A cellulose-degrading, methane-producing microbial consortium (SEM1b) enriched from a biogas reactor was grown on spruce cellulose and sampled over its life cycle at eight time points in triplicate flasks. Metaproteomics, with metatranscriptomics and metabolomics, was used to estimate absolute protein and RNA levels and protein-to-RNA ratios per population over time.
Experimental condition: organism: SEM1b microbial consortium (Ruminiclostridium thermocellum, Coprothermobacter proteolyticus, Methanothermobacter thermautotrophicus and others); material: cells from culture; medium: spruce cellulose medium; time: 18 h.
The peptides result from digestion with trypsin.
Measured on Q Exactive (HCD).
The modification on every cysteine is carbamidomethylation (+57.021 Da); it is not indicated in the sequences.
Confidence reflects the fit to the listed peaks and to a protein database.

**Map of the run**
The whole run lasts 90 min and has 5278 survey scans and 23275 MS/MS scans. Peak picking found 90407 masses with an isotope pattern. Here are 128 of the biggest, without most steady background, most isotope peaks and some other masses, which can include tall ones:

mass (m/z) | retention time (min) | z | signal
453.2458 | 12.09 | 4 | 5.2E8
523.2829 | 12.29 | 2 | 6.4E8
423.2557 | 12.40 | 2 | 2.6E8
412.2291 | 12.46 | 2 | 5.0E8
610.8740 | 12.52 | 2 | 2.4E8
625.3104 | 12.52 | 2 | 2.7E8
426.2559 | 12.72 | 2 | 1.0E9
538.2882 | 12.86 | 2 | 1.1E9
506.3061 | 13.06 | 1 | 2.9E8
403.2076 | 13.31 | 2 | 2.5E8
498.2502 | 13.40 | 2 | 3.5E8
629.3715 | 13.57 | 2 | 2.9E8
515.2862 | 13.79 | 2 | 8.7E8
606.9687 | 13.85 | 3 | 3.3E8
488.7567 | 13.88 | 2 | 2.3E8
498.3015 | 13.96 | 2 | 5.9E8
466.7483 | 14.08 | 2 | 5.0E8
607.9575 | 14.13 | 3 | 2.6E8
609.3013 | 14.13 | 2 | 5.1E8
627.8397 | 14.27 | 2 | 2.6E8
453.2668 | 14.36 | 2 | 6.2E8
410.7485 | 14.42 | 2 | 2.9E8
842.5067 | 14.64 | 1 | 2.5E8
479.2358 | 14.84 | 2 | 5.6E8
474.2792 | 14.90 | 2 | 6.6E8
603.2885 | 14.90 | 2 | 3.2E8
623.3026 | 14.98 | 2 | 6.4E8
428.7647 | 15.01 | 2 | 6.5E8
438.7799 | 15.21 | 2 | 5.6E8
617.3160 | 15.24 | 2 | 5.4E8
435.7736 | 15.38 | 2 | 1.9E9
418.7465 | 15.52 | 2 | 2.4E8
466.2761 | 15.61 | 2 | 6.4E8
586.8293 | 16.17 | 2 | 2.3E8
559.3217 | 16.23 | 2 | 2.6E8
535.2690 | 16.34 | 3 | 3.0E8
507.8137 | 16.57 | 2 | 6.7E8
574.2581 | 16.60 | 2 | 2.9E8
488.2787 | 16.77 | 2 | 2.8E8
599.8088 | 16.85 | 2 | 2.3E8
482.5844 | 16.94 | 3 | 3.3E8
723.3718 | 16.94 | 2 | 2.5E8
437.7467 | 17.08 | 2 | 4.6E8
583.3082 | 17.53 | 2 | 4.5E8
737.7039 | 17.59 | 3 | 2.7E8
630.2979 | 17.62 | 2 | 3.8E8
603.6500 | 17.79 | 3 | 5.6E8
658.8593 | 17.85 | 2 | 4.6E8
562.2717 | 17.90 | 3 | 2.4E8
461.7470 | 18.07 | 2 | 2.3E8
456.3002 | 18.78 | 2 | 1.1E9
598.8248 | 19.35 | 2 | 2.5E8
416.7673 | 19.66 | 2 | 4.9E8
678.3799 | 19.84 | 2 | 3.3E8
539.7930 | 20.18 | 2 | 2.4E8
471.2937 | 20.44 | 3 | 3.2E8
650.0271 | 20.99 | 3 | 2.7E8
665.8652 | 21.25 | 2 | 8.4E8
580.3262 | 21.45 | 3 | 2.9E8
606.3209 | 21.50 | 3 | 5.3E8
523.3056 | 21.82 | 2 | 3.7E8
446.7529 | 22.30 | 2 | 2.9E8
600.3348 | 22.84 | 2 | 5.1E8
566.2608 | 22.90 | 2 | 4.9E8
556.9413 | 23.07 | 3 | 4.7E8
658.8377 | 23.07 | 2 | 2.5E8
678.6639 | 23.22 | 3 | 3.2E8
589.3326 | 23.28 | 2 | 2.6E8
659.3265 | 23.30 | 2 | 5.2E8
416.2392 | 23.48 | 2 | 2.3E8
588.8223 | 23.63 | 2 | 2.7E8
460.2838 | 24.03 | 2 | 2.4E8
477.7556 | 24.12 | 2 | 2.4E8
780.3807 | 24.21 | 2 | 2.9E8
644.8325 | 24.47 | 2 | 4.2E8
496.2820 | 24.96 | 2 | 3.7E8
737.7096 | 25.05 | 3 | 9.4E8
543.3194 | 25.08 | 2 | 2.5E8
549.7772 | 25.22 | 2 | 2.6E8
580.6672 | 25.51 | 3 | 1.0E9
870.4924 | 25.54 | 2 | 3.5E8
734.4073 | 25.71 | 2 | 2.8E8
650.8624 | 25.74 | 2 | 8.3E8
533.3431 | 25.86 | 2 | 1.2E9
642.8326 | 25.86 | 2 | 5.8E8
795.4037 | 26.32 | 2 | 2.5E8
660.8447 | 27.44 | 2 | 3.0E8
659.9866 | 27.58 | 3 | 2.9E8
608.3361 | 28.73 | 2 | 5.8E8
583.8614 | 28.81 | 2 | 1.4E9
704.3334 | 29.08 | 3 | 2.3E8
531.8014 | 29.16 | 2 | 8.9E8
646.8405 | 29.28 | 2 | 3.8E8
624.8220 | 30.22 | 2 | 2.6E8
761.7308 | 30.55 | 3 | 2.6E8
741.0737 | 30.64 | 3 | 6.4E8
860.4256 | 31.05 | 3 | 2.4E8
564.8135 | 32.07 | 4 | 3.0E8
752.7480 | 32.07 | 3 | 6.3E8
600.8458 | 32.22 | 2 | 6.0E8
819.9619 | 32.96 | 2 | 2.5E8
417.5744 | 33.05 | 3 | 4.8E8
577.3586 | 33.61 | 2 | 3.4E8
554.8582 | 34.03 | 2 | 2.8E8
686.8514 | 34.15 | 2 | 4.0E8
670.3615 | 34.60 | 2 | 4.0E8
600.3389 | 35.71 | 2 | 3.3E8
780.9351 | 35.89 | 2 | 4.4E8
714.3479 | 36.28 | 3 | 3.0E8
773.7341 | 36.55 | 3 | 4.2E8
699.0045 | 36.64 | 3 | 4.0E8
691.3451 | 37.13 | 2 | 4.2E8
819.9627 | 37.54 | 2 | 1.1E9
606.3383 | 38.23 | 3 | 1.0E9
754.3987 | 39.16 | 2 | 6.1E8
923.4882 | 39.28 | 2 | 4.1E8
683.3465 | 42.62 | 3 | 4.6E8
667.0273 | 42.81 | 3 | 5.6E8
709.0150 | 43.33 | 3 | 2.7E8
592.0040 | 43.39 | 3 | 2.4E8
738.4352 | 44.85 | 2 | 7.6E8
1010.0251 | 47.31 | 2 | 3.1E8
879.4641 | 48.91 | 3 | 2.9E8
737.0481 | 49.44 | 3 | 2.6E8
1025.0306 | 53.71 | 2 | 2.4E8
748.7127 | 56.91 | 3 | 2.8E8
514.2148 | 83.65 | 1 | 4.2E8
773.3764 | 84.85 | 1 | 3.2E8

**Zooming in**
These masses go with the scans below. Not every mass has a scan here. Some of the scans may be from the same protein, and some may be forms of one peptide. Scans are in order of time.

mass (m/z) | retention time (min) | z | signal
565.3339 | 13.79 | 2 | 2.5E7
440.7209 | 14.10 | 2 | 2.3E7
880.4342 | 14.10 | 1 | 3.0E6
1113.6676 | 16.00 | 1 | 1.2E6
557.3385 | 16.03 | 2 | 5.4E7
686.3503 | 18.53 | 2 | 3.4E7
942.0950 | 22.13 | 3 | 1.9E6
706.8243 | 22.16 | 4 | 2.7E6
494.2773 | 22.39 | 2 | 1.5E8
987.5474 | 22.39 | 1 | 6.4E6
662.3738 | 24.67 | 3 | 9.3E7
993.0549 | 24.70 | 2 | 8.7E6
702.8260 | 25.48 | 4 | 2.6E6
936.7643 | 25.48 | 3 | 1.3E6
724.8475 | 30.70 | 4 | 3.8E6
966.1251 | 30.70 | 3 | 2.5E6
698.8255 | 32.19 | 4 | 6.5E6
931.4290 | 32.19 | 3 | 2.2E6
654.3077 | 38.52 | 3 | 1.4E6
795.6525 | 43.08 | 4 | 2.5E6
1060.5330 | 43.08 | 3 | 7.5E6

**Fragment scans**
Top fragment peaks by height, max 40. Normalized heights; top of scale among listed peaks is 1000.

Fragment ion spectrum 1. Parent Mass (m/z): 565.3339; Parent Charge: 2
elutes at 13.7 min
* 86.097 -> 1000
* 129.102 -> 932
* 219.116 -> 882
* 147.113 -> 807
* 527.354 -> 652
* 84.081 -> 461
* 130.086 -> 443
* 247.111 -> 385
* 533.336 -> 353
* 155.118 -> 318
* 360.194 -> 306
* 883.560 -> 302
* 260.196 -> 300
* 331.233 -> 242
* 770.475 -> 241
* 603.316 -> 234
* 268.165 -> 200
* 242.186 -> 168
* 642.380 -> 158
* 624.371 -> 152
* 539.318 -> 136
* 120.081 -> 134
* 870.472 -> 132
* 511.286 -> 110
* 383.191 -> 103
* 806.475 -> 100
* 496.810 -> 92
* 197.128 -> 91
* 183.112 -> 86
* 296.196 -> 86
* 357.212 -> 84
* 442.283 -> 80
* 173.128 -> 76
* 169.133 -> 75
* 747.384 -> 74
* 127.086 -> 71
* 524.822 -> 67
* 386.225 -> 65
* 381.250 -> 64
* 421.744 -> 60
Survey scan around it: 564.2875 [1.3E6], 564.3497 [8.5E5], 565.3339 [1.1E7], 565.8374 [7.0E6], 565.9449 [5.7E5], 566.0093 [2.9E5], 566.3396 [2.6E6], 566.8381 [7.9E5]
Assignments:
84.081  immonium K-17
86.097  immonium L/I
129.102  y1-18
130.086  y1-17
147.113  y1
169.133  int. PV-28
183.112  b2-64
197.128  int. PV
219.116  a2
242.186  y2-18
247.111  b2
260.196  y2
268.165  int. PVA
296.196  b3-64
331.233  y3
357.212  int. IKD
360.194  b3
381.250  int. PVAL
383.191  int. DPVA
442.283  y8^2+
527.354  y5
533.336  parent-64^2+
539.318  b5-64
603.316  b5
624.371  y6-18
642.380  y6
770.475  y7
806.475  b8-64
870.472  b8
883.560  y8
Putative IDs:
1) M(ox)VIKDPVALK - high, 99%
From: Dihydroorotase (COPRO5265_0356, B5Y7H5, Coprothermobacter proteolyticus)

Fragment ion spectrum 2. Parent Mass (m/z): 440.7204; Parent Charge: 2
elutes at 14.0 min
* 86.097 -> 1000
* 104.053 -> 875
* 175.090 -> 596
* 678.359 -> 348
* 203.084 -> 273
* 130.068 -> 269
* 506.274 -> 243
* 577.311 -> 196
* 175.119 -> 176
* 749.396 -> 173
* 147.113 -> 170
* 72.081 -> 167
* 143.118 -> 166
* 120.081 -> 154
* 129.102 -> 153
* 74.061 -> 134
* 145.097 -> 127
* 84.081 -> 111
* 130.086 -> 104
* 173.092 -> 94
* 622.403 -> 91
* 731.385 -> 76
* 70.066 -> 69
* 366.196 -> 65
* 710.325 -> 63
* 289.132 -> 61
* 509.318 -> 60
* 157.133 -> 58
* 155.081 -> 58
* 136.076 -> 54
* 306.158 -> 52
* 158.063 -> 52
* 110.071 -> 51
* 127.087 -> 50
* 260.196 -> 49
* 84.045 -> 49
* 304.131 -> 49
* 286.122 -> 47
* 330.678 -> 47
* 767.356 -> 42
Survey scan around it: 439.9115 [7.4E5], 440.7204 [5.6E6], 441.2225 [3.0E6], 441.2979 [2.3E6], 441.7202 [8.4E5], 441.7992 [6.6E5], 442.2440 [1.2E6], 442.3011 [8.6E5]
Assignments:
74.061  immonium T
86.097  immonium L/I
104.053  immonium M
145.097  int. AT-28
155.081  int. AT-18
173.092  int. AT
175.090  a2
175.119  y1
203.084  b2
286.122  b3-18
289.132  y2-17
304.131  b3
306.158  y2
330.678  y6-18^2+
366.196  y7-18^2+
506.274  y4
577.311  y5
678.359  y6
731.385  y7-18
749.396  y7
Putative IDs:
1) MATASLMR - high, 99%
From: Dihydroorotase (COPRO5265_0356, B5Y7H5, Coprothermobacter proteolyticus)

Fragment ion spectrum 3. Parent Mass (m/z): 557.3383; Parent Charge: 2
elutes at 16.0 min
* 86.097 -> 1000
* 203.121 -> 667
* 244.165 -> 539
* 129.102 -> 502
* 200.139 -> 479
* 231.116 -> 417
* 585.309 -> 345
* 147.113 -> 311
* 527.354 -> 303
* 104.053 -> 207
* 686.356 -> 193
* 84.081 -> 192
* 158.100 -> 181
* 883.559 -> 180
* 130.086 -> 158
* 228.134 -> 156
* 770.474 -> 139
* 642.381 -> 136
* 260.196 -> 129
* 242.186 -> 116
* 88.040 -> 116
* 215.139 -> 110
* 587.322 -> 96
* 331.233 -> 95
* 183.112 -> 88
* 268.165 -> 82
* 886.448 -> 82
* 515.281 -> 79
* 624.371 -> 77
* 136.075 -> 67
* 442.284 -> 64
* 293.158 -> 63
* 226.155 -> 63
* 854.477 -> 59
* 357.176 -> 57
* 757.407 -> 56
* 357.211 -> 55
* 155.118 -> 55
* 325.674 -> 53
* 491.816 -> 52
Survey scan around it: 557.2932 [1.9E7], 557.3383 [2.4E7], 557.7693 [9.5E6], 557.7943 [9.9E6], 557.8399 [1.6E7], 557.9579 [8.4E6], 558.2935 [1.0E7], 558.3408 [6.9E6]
Compared with scan 1, the neutral mass is about 15.99 Da lighter. The peaks in common include that scan's y1, y2, y3, y5, y6, y7, y8 and y8^2+. Shifted by that mass: that scan's b2 to 231.116, b5 to 587.322, b8 to 854.477.
Assignments:
84.081  immonium K-17
86.097  immonium L/I
88.040  immonium D
104.053  immonium M
129.102  y1-18
130.086  y1-17
147.113  y1
203.121  a2
231.116  b2
242.186  y2-18
260.196  y2
268.165  int. PVA
331.233  y3
357.211  int. IKD
442.284  y8^2+
491.816  y9^2+
527.354  y5
587.322  b5
624.371  y6-18
642.381  y6
770.474  y7
854.477  b8
883.559  y8
Putative IDs:
1) MVIKDPVALK - high, 99%
From: Dihydroorotase (COPRO5265_0356, B5Y7H5, Coprothermobacter proteolyticus)

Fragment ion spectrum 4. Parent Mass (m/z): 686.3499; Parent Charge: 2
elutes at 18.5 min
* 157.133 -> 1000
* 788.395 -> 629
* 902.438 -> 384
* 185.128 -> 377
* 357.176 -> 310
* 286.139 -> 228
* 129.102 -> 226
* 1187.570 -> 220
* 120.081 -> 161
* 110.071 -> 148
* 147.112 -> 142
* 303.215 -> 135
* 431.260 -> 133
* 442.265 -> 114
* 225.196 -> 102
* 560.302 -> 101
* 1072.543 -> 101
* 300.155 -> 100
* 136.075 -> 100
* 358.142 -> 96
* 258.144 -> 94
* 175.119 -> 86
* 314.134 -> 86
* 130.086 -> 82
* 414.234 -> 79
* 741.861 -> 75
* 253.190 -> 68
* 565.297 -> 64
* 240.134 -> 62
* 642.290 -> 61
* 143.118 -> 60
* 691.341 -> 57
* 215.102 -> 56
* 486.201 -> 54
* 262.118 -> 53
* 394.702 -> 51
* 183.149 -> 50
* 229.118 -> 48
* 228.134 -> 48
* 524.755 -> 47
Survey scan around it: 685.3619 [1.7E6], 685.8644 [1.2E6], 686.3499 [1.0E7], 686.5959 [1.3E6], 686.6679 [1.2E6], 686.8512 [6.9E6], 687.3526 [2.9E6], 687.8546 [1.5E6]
Assignments:
129.102  y1-18
130.086  y1-17
147.112  y1
157.133  a2
185.128  b2
228.134  int. IN
229.118  int. ID
286.139  int. IDG
300.155  b3
357.176  b4
358.142  int. PME
394.702  y7^2+
414.234  y4-17
431.260  y4
486.201  int. PMEQ
560.302  y5
642.290  int. PMEQGV
691.341  y6
788.395  y7
902.438  y8
1072.543  y10
1187.570  y11
Putative IDs:
1) AIDGINPMEQGVK - high, 99%
From: Dihydroorotase (COPRO5265_0356, B5Y7H5, Coprothermobacter proteolyticus)

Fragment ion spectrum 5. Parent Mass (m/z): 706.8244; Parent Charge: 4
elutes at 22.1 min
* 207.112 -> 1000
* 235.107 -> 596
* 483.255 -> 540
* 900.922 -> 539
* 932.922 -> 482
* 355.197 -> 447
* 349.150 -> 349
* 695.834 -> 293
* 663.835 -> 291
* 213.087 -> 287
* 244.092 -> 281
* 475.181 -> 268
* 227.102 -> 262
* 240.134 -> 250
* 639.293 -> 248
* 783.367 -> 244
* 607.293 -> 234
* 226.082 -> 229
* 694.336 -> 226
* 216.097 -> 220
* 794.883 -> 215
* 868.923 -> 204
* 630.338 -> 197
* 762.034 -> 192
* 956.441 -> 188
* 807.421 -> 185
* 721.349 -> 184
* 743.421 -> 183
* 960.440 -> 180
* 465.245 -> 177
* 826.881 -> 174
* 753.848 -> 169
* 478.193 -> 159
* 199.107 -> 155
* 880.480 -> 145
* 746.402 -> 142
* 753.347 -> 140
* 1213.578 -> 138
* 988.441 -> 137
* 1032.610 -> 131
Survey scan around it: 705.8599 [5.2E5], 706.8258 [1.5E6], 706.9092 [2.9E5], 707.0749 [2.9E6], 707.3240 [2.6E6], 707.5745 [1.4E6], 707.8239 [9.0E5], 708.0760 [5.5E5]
Assignments:
207.112  a2
235.107  b2
349.150  b3
355.197  int. PEK
475.181  int. PDFD
478.193  b4
483.255  int. PEKQ
607.293  y10-64^2+
630.338  y5-64
639.293  y10^2+
663.835  y11-64^2+
694.336  y5
695.834  y11^2+
721.349  y12-64^2+
743.421  y6-64
753.347  y12^2+
753.848  y12^2+ isotope
794.883  y13-64^2+
807.421  y6
826.881  y13^2+
880.480  y7-64
900.922  y15-64^2+
932.922  y15^2+
960.440  b8
988.441  y16-17^2+
1213.578  y10-64
Putative IDs:
1) YANEPEKQPDFDLGM(ox)EHLCM(ox)VLR - fairly high, 90%
From: Dihydroorotase (COPRO5265_0356, B5Y7H5, Coprothermobacter proteolyticus)

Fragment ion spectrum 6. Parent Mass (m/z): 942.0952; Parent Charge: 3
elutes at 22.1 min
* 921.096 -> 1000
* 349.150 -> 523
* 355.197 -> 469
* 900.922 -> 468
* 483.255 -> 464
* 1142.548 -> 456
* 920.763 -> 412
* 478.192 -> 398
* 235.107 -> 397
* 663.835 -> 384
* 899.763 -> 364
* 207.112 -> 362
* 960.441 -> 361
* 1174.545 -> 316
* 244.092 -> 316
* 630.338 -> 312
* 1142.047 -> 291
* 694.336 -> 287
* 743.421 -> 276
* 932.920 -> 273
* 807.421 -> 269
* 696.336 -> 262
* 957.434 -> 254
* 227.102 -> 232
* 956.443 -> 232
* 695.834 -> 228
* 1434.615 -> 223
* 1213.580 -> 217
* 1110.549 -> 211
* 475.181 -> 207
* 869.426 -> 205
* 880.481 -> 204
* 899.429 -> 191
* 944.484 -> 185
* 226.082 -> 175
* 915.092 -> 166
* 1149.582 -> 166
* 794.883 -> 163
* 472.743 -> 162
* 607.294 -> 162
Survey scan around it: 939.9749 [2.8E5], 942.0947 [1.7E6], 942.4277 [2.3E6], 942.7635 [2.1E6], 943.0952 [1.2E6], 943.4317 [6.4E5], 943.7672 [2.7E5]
Same neutral mass as scan 5, in a different charge state and at about the same time. Recurring here: that scan's b2, b3, b4, b8, y5, y6, y11^2+ and y15^2+.
Assignments:
207.112  a2
235.107  b2
349.150  b3
355.197  int. PEK
472.743  y7^2+
475.181  int. PDFD
478.192  b4
483.255  int. PEKQ
630.338  y5-64
663.835  y11-64^2+
694.336  y5
695.834  y11^2+
696.336  y11^2+ isotope
743.421  y6-64
807.421  y6
880.481  y7-64
900.922  y15-64^2+
920.763  parent-64^3+
921.096  parent-64^3+ isotope
932.920  y15^2+
944.484  y7
960.441  b8
1213.580  y10-64
1434.615  b12
Putative IDs:
1) YANEPEKQPDFDLGM(ox)EHLCM(ox)VLR - fairly high, 90%
From: Dihydroorotase (COPRO5265_0356, B5Y7H5, Coprothermobacter proteolyticus)

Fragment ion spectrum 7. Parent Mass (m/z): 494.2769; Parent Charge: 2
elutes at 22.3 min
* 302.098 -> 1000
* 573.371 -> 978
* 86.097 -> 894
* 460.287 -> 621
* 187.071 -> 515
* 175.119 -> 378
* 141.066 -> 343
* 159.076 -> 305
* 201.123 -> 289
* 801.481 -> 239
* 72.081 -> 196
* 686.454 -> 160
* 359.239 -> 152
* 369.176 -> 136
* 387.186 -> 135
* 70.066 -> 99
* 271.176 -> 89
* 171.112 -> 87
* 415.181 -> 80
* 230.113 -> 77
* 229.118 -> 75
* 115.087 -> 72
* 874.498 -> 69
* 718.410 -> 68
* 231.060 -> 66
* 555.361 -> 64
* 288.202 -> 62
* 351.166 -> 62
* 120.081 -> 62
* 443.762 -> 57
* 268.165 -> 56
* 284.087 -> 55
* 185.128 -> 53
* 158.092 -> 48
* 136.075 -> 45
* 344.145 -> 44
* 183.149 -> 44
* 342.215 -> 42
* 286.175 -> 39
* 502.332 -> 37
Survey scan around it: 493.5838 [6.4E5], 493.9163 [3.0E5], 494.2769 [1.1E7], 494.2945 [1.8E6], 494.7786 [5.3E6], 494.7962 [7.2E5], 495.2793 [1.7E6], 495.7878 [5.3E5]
Assignments:
86.097  immonium L/I
158.092  y1-17
159.076  a2
175.119  y1
185.128  int. AI
187.071  b2
201.123  int. DI-28
229.118  int. DI
231.060  int. DD
268.165  int. LTA-18
271.176  y2-17
284.087  b3-18
286.175  int. LTA
288.202  y2
302.098  b3
342.215  y3-17
344.145  int. DDI
359.239  y3
387.186  a4
415.181  b4
460.287  y4
555.361  y5-18
573.371  y5
686.454  y6
801.481  y7
Putative IDs:
1) ADDILTAIR - high, 99%
From: Dihydroorotase (COPRO5265_0356, B5Y7H5, Coprothermobacter proteolyticus)

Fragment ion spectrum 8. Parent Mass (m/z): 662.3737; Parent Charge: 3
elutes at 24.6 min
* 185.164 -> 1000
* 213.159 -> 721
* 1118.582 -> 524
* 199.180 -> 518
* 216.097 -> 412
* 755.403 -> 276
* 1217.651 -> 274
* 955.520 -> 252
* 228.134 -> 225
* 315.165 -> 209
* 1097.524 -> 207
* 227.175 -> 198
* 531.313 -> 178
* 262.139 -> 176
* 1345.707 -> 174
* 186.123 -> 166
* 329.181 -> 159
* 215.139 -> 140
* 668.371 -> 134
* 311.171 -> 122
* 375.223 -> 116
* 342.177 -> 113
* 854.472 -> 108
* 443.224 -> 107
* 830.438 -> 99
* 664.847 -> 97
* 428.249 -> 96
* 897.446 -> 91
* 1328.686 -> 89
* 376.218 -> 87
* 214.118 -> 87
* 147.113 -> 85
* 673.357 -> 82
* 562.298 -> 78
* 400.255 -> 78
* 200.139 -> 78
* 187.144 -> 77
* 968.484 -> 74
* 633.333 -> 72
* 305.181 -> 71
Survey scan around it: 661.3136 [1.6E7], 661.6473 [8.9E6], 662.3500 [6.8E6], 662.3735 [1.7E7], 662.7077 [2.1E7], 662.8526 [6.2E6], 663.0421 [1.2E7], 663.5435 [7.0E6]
Assignments:
147.113  y1
185.164  a2
186.123  int. NV-28
187.144  int. IT-28
199.180  int. LI-28
200.139  int. VQ-28
213.159  b2
214.118  int. NV
215.139  int. IT
216.097  int. TN
227.175  int. LI
228.134  int. VQ
262.139  y2
311.171  int. ITN-18
315.165  int. TNV
329.181  int. ITN
342.177  int. NVQ
375.223  y3
428.249  int. ITNV
443.224  int. TNVQ
531.313  y5
664.847  y12-17^2+
668.371  y6
673.357  y12^2+
755.403  y7
830.438  y15^2+
854.472  y8
955.520  y9
1118.582  y10
1217.651  y11
1328.686  y12-17
1345.707  y12
Putative IDs:
1) VLITNVQVYTVSHGVIDK - high, 99%
From: Dihydroorotase (COPRO5265_0356, B5Y7H5, Coprothermobacter proteolyticus)

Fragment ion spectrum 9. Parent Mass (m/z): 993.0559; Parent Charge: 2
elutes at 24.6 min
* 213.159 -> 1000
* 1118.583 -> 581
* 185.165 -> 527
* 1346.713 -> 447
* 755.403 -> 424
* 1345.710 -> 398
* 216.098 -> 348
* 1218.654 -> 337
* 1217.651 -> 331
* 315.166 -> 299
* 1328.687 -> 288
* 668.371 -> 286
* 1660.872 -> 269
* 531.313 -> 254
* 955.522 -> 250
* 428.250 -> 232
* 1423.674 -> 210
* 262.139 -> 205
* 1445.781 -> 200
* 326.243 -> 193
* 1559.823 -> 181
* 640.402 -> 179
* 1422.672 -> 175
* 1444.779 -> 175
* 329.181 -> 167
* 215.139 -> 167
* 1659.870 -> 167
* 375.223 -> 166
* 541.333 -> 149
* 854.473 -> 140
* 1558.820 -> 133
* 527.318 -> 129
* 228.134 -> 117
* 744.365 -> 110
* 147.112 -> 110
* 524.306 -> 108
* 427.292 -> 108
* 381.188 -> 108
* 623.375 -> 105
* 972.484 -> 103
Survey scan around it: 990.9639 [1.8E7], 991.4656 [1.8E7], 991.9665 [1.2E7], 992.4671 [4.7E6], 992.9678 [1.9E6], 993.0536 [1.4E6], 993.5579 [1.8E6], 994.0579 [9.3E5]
The same neutral mass as scan 8, at another charge and at about the same time. Recurring here: scan 8's y5, y6, y7, y8, y9, y10, y11 and y12.
Assignments:
147.112  y1
185.165  a2
213.159  b2
215.139  int. IT
216.098  int. TN
228.134  int. VQ
262.139  y2
315.166  int. TNV
326.243  b3
329.181  int. ITN
375.223  y3
381.188  int. VSHG
427.292  b4
428.250  int. ITNV
524.306  b5-17
531.313  y5
541.333  b5
623.375  b6-17
640.402  b6
668.371  y6
755.403  y7
854.473  y8
955.522  y9
1118.583  y10
1217.651  y11
1218.654  y11 isotope
1328.687  y12-17
1345.710  y12
1346.713  y12 isotope
1444.779  y13
1445.781  y13 isotope
1558.820  y14
1559.823  y14 isotope
1659.870  y15
1660.872  y15 isotope
Putative IDs:
1) VLITNVQVYTVSHGVIDK - high, 99%
From: Dihydroorotase (COPRO5265_0356, B5Y7H5, Coprothermobacter proteolyticus)

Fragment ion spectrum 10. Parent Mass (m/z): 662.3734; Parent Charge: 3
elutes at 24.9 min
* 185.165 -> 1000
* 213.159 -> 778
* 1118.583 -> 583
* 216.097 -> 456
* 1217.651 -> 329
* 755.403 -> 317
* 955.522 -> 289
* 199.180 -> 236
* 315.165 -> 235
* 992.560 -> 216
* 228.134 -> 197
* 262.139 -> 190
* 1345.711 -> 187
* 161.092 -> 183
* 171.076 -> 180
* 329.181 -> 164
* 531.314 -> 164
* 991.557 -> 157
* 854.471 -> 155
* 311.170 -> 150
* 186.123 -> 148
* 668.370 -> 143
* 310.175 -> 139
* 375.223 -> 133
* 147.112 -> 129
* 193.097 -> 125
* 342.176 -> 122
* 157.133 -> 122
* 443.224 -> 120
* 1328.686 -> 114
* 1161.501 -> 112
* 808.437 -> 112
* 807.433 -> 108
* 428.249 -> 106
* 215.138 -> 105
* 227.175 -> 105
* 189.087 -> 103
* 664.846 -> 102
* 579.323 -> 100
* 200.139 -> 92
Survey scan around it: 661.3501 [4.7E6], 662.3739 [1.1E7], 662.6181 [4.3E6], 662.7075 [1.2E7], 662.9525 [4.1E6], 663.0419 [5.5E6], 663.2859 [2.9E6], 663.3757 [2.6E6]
The same precursor as scan 8 and at about the same time. The peaks in common include that scan's y5, y6, y7, y8, y9, y10, y11 and y12.
Assignments:
147.112  y1
185.165  a2
199.180  int. LI-28
200.139  int. VQ-28
213.159  b2
215.138  int. IT
216.097  int. TN
227.175  int. LI
228.134  int. VQ
262.139  y2
311.170  int. ITN-18
315.165  int. TNV
329.181  int. ITN
342.176  int. NVQ
375.223  y3
428.249  int. ITNV
443.224  int. TNVQ
531.314  y5
664.846  y12-17^2+
668.370  y6
755.403  y7
854.471  y8
955.522  y9
1118.583  y10
1217.651  y11
1328.686  y12-17
1345.711  y12
Putative IDs:
1) VLITNVQVYTVSHGVIDK - high, 99%
From: Dihydroorotase (COPRO5265_0356, B5Y7H5, Coprothermobacter proteolyticus)

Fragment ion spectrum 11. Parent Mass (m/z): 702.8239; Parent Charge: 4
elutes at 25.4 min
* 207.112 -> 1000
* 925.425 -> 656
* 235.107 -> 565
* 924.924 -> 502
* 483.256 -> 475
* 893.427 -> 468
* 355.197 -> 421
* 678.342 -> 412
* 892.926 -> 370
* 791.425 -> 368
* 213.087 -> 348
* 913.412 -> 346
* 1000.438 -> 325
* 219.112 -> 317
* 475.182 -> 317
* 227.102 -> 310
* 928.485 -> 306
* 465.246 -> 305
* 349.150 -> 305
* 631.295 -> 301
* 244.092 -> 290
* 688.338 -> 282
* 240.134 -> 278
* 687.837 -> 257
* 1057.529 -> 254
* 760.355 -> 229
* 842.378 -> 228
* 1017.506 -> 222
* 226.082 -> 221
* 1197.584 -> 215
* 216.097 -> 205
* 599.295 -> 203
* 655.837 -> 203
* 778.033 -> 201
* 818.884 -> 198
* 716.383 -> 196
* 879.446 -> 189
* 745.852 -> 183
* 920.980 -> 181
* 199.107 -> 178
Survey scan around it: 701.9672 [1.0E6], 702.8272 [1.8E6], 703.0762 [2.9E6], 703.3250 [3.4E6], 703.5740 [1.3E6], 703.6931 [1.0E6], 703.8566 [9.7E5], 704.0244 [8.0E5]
Compared with scan 6, the neutral mass is about 16.00 Da lighter. The peaks in common include that scan's b2 and b3. Moved by the same mass, divided by the ion's charge: that scan's y5 to 678.342, y6 to 791.425, y7 to 928.485, y11^2+ to 687.837, y15^2+ to 924.924.
Assignments:
207.112  a2
235.107  b2
349.150  b3
355.197  int. PEK
475.182  int. PDFD
483.256  int. PEKQ
599.295  y10-64^2+
631.295  y10^2+
655.837  y11-64^2+
678.342  y5
687.837  y11^2+
688.338  y11^2+ isotope
791.425  y6
818.884  y13^2+
892.926  y15-64^2+
893.427  y15-64^2+ isotope
924.924  y15^2+
925.425  y15^2+ isotope
928.485  y7
1057.529  y8
1197.584  y10-64
Putative IDs:
1) YANEPEKQPDFDLGM(ox)EHLCMVLR - fairly high, 90%
From: Dihydroorotase (COPRO5265_0356, B5Y7H5, Coprothermobacter proteolyticus)

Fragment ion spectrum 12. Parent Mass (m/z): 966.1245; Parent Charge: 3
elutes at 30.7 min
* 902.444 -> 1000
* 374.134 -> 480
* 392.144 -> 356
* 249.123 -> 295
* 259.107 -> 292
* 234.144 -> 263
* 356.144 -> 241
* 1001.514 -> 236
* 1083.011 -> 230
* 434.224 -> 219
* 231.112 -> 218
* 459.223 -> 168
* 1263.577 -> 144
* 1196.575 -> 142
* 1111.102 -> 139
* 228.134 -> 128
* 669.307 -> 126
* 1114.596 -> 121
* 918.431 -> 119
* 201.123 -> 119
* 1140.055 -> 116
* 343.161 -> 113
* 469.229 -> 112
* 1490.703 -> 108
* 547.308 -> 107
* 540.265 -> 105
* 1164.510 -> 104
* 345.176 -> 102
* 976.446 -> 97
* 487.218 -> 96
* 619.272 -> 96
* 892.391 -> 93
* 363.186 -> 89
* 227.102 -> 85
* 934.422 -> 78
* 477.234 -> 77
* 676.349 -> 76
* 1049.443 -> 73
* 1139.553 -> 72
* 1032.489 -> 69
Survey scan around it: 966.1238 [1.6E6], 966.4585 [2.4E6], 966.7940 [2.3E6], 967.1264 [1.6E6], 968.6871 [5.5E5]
Assignments:
227.102  int. PE
228.134  int. IN
234.144  y2
249.123  a2
259.107  b2-18
343.161  int. DIN
345.176  y3-18
356.144  int. PEE
363.186  y3
374.134  b3-18
392.144  b3
434.224  y4
469.229  int. PEEI
487.218  b4-18
540.265  int. PEEIA
547.308  y5
619.272  b5
669.307  int. PEEIAE
676.349  y6
902.444  y8
918.431  y16^2+
1001.514  y9
1032.489  y18^2+
1083.011  y19^2+
1114.596  y10
1139.553  y20^2+
1140.055  y20^2+ isotope
1196.575  y21^2+
Putative IDs:
1) EFDINITIDHCTEGHLVPEEIAESK - high, 99%
From: Dihydroorotase (COPRO5265_0356, B5Y7H5, Coprothermobacter proteolyticus)

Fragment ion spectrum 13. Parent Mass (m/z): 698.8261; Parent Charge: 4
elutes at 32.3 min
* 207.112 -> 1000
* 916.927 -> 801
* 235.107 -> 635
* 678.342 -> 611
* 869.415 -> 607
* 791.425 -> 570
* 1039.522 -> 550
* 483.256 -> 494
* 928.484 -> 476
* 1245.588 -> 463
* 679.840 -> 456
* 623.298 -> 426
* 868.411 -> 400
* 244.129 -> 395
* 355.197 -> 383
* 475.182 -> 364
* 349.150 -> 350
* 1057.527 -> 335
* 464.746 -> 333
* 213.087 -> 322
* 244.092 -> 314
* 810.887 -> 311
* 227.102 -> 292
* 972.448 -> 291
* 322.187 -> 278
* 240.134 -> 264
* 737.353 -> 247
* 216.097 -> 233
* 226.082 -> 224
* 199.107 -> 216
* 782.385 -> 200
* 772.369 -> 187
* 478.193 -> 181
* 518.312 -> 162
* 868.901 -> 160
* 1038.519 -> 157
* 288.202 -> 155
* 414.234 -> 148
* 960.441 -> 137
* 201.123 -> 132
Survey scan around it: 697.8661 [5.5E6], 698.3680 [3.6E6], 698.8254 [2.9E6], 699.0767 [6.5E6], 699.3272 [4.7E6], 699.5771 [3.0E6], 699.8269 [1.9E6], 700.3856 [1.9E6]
Against scan 11, this peptide measures about 15.99 Da lighter. The peaks in common include scan 11's b2, b3, y5, y6, y7 and y8. Moved by the same mass, divided by the ion's charge: that scan's y10^2+ to 623.298, y11^2+ to 679.840, y13^2+ to 810.887, y15^2+ to 916.927.
Assignments:
199.107  int. EP-28
207.112  a2
213.087  int. PD
216.097  int. NE-28
226.082  int. NE-18
227.102  int. EP
235.107  b2
244.092  int. NE
288.202  y2
349.150  b3
355.197  int. PEK
464.746  y7^2+
475.182  int. PDFD
478.193  b4
483.256  int. PEKQ
518.312  y4
623.298  y10^2+
678.342  y5
679.840  y11^2+
737.353  y12^2+
772.369  y19^3+
791.425  y6
810.887  y13^2+
916.927  y15^2+
928.484  y7
960.441  b8
972.448  y16-17^2+
1039.522  y8-18
1057.527  y8
1245.588  y10
Putative IDs:
1) YANEPEKQPDFDLGMEHLCMVLR - high, 99%
From: Dihydroorotase (COPRO5265_0356, B5Y7H5, Coprothermobacter proteolyticus)
Likely also present: SGVLGISGISSDFR [z=2] - b3 244.129, y2 322.187, b5 414.234, y8 868.411, y10 1038.519

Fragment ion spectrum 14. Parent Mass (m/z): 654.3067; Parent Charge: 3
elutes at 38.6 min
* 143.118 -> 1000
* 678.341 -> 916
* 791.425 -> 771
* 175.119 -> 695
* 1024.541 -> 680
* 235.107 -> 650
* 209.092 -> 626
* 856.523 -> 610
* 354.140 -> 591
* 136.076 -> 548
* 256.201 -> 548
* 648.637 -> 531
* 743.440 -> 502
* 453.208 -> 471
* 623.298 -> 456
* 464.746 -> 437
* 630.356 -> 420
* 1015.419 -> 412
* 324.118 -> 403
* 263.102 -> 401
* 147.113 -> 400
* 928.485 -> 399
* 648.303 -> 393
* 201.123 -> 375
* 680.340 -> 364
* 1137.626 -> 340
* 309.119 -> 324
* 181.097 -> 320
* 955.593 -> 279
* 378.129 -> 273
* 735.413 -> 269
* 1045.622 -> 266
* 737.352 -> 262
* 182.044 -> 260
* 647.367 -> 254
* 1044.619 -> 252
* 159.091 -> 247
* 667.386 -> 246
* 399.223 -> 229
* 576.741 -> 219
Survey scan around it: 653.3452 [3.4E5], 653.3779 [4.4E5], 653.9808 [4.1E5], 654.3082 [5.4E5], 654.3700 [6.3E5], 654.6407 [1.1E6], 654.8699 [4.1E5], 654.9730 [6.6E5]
Relative to scan 13, the neutral mass is about 831.38 Da lighter. Recurring here: scan 13's y5, y6, y7, y7^2+, y10^2+ and y12^2+.
Assignments:
175.119  y1
209.092  b2-17
324.118  b3-17
378.129  int. DFD
464.746  y7^2+
576.741  b10-18^2+
623.298  y10^2+
648.303  parent-18^3+
648.637  parent-17^3+
678.341  y5
737.352  y12^2+
791.425  y6
928.485  y7
1015.419  b9-18
Putative IDs:
1) QPDFDLGMEHLCMVLR - fairly high, 90%
From: Dihydroorotase (COPRO5265_0356, B5Y7H5, Coprothermobacter proteolyticus)

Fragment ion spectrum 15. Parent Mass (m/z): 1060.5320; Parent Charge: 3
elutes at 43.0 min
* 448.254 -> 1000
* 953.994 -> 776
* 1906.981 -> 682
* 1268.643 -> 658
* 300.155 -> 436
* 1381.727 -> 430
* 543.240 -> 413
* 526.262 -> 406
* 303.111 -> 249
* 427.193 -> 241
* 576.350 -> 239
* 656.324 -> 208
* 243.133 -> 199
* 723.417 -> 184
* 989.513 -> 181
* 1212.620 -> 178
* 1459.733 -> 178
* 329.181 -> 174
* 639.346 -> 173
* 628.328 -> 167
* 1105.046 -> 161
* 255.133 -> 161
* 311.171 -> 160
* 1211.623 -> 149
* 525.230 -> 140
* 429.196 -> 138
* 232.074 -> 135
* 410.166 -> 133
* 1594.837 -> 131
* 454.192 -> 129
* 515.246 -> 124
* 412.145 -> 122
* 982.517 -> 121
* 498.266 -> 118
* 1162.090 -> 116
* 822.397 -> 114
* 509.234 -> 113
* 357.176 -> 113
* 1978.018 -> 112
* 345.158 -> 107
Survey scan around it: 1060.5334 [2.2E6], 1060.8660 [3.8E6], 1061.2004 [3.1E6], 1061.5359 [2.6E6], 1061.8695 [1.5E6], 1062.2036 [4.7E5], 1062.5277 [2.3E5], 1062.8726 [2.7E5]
Assignments:
232.074  int. CA
243.133  int. LE
300.155  b3
303.111  int. CAA
329.181  int. GGIT
345.158  int. ICA
357.176  int. LEGG
427.193  int. PGSAN
429.196  b4
448.254  y4
515.246  a6
525.230  b6-18
526.262  int. PGSANV
543.240  b6
576.350  y5
628.328  a7
656.324  b7
723.417  y6
953.994  y19^2+
982.517  y8
989.513  y20^2+
1105.046  y22^2+
1211.623  y11
1212.620  y11 isotope
1268.643  y12
1381.727  y13
1594.837  y15
1906.981  y19
1978.018  y20
Putative IDs:
1) DALEGGITTICAAPGSANVIGGTACVFKPFGK - fairly high, 90%
From: Dihydroorotase (COPRO5265_0356, B5Y7H5, Coprothermobacter proteolyticus)

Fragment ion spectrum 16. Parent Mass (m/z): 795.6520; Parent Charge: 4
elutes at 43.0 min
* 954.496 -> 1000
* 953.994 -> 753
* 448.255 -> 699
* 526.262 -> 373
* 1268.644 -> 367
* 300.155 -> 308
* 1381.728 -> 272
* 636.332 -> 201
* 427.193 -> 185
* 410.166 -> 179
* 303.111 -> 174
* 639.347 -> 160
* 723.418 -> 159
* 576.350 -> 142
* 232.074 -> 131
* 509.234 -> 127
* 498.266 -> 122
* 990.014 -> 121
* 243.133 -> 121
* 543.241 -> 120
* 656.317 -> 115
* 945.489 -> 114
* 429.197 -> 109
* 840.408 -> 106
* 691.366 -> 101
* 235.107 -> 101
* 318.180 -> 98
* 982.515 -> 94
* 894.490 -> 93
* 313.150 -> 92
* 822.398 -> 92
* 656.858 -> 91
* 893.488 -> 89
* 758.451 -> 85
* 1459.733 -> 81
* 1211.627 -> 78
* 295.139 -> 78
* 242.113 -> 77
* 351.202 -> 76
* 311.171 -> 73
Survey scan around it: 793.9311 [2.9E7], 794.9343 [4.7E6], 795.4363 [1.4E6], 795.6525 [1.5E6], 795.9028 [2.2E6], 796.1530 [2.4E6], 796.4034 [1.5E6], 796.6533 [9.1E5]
Same neutral mass as scan 15, at another charge and at about the same time. Shared peaks include scan 15's y4, y5, y6, y8, y11, y12, y13 and y19^2+.
Assignments:
232.074  int. CA
242.113  int. PGS
243.133  int. LE
300.155  b3
303.111  int. CAA
313.150  int. APGS
351.202  y3
427.193  int. PGSAN
429.197  b4
448.255  y4
526.262  int. PGSANV
543.241  b6
576.350  y5
636.332  y19^3+
691.366  y13^2+
723.418  y6
840.408  b9-18
945.489  y19-17^2+
953.994  y19^2+
954.496  y19^2+ isotope
982.515  y8
1211.627  y11
1268.644  y12
1381.728  y13
Putative IDs:
1) DALEGGITTICAAPGSANVIGGTACVFKPFGK - fairly high, 90%
From: Dihydroorotase (COPRO5265_0356, B5Y7H5, Coprothermobacter proteolyticus)

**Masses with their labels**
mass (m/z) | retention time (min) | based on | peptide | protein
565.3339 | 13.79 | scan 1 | M(ox)VIKDPVALK | Dihydroorotase (B5Y7H5)
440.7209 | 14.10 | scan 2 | MATASLMR | Dihydroorotase (B5Y7H5)
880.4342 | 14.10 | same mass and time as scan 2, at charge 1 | MATASLMR | Dihydroorotase (B5Y7H5)
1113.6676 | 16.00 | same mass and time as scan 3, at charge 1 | MVIKDPVALK | Dihydroorotase (B5Y7H5)
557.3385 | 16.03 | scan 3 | MVIKDPVALK | Dihydroorotase (B5Y7H5)
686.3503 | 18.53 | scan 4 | AIDGINPMEQGVK | Dihydroorotase (B5Y7H5)
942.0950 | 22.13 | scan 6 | YANEPEKQPDFDLGM(ox)EHLCM(ox)VLR | Dihydroorotase (B5Y7H5)
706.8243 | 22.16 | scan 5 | YANEPEKQPDFDLGM(ox)EHLCM(ox)VLR | Dihydroorotase (B5Y7H5)
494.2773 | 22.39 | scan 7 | ADDILTAIR | Dihydroorotase (B5Y7H5)
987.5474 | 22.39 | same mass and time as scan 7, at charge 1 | ADDILTAIR | Dihydroorotase (B5Y7H5)
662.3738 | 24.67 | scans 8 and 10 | VLITNVQVYTVSHGVIDK | Dihydroorotase (B5Y7H5)
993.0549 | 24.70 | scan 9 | VLITNVQVYTVSHGVIDK | Dihydroorotase (B5Y7H5)
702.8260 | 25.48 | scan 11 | YANEPEKQPDFDLGM(ox)EHLCMVLR | Dihydroorotase (B5Y7H5)
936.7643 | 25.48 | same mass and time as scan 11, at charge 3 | YANEPEKQPDFDLGM(ox)EHLCMVLR | Dihydroorotase (B5Y7H5)
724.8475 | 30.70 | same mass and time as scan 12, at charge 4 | EFDINITIDHCTEGHLVPEEIAESK | Dihydroorotase (B5Y7H5)
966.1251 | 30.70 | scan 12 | EFDINITIDHCTEGHLVPEEIAESK | Dihydroorotase (B5Y7H5)
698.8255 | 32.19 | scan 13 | YANEPEKQPDFDLGMEHLCMVLR | Dihydroorotase (B5Y7H5)
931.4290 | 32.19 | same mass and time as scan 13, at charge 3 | YANEPEKQPDFDLGMEHLCMVLR | Dihydroorotase (B5Y7H5)
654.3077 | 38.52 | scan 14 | QPDFDLGMEHLCMVLR | Dihydroorotase (B5Y7H5)
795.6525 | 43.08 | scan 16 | DALEGGITTICAAPGSANVIGGTACVFKPFGK | Dihydroorotase (B5Y7H5)
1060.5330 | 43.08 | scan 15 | DALEGGITTICAAPGSANVIGGTACVFKPFGK | Dihydroorotase (B5Y7H5)

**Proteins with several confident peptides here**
- Scans 1, 2, 3, 4, 5, 6, 7, 8, 9, 10, 11, 12, 13, 14, 15 and 16: 9 peptides of Dihydroorotase (COPRO5265_0356, B5Y7H5, Coprothermobacter proteolyticus). These scans cover residues 3-20, 91-135, 140-149, 171-178, 194-216, 228-236 and 240-264 of its 388 residues.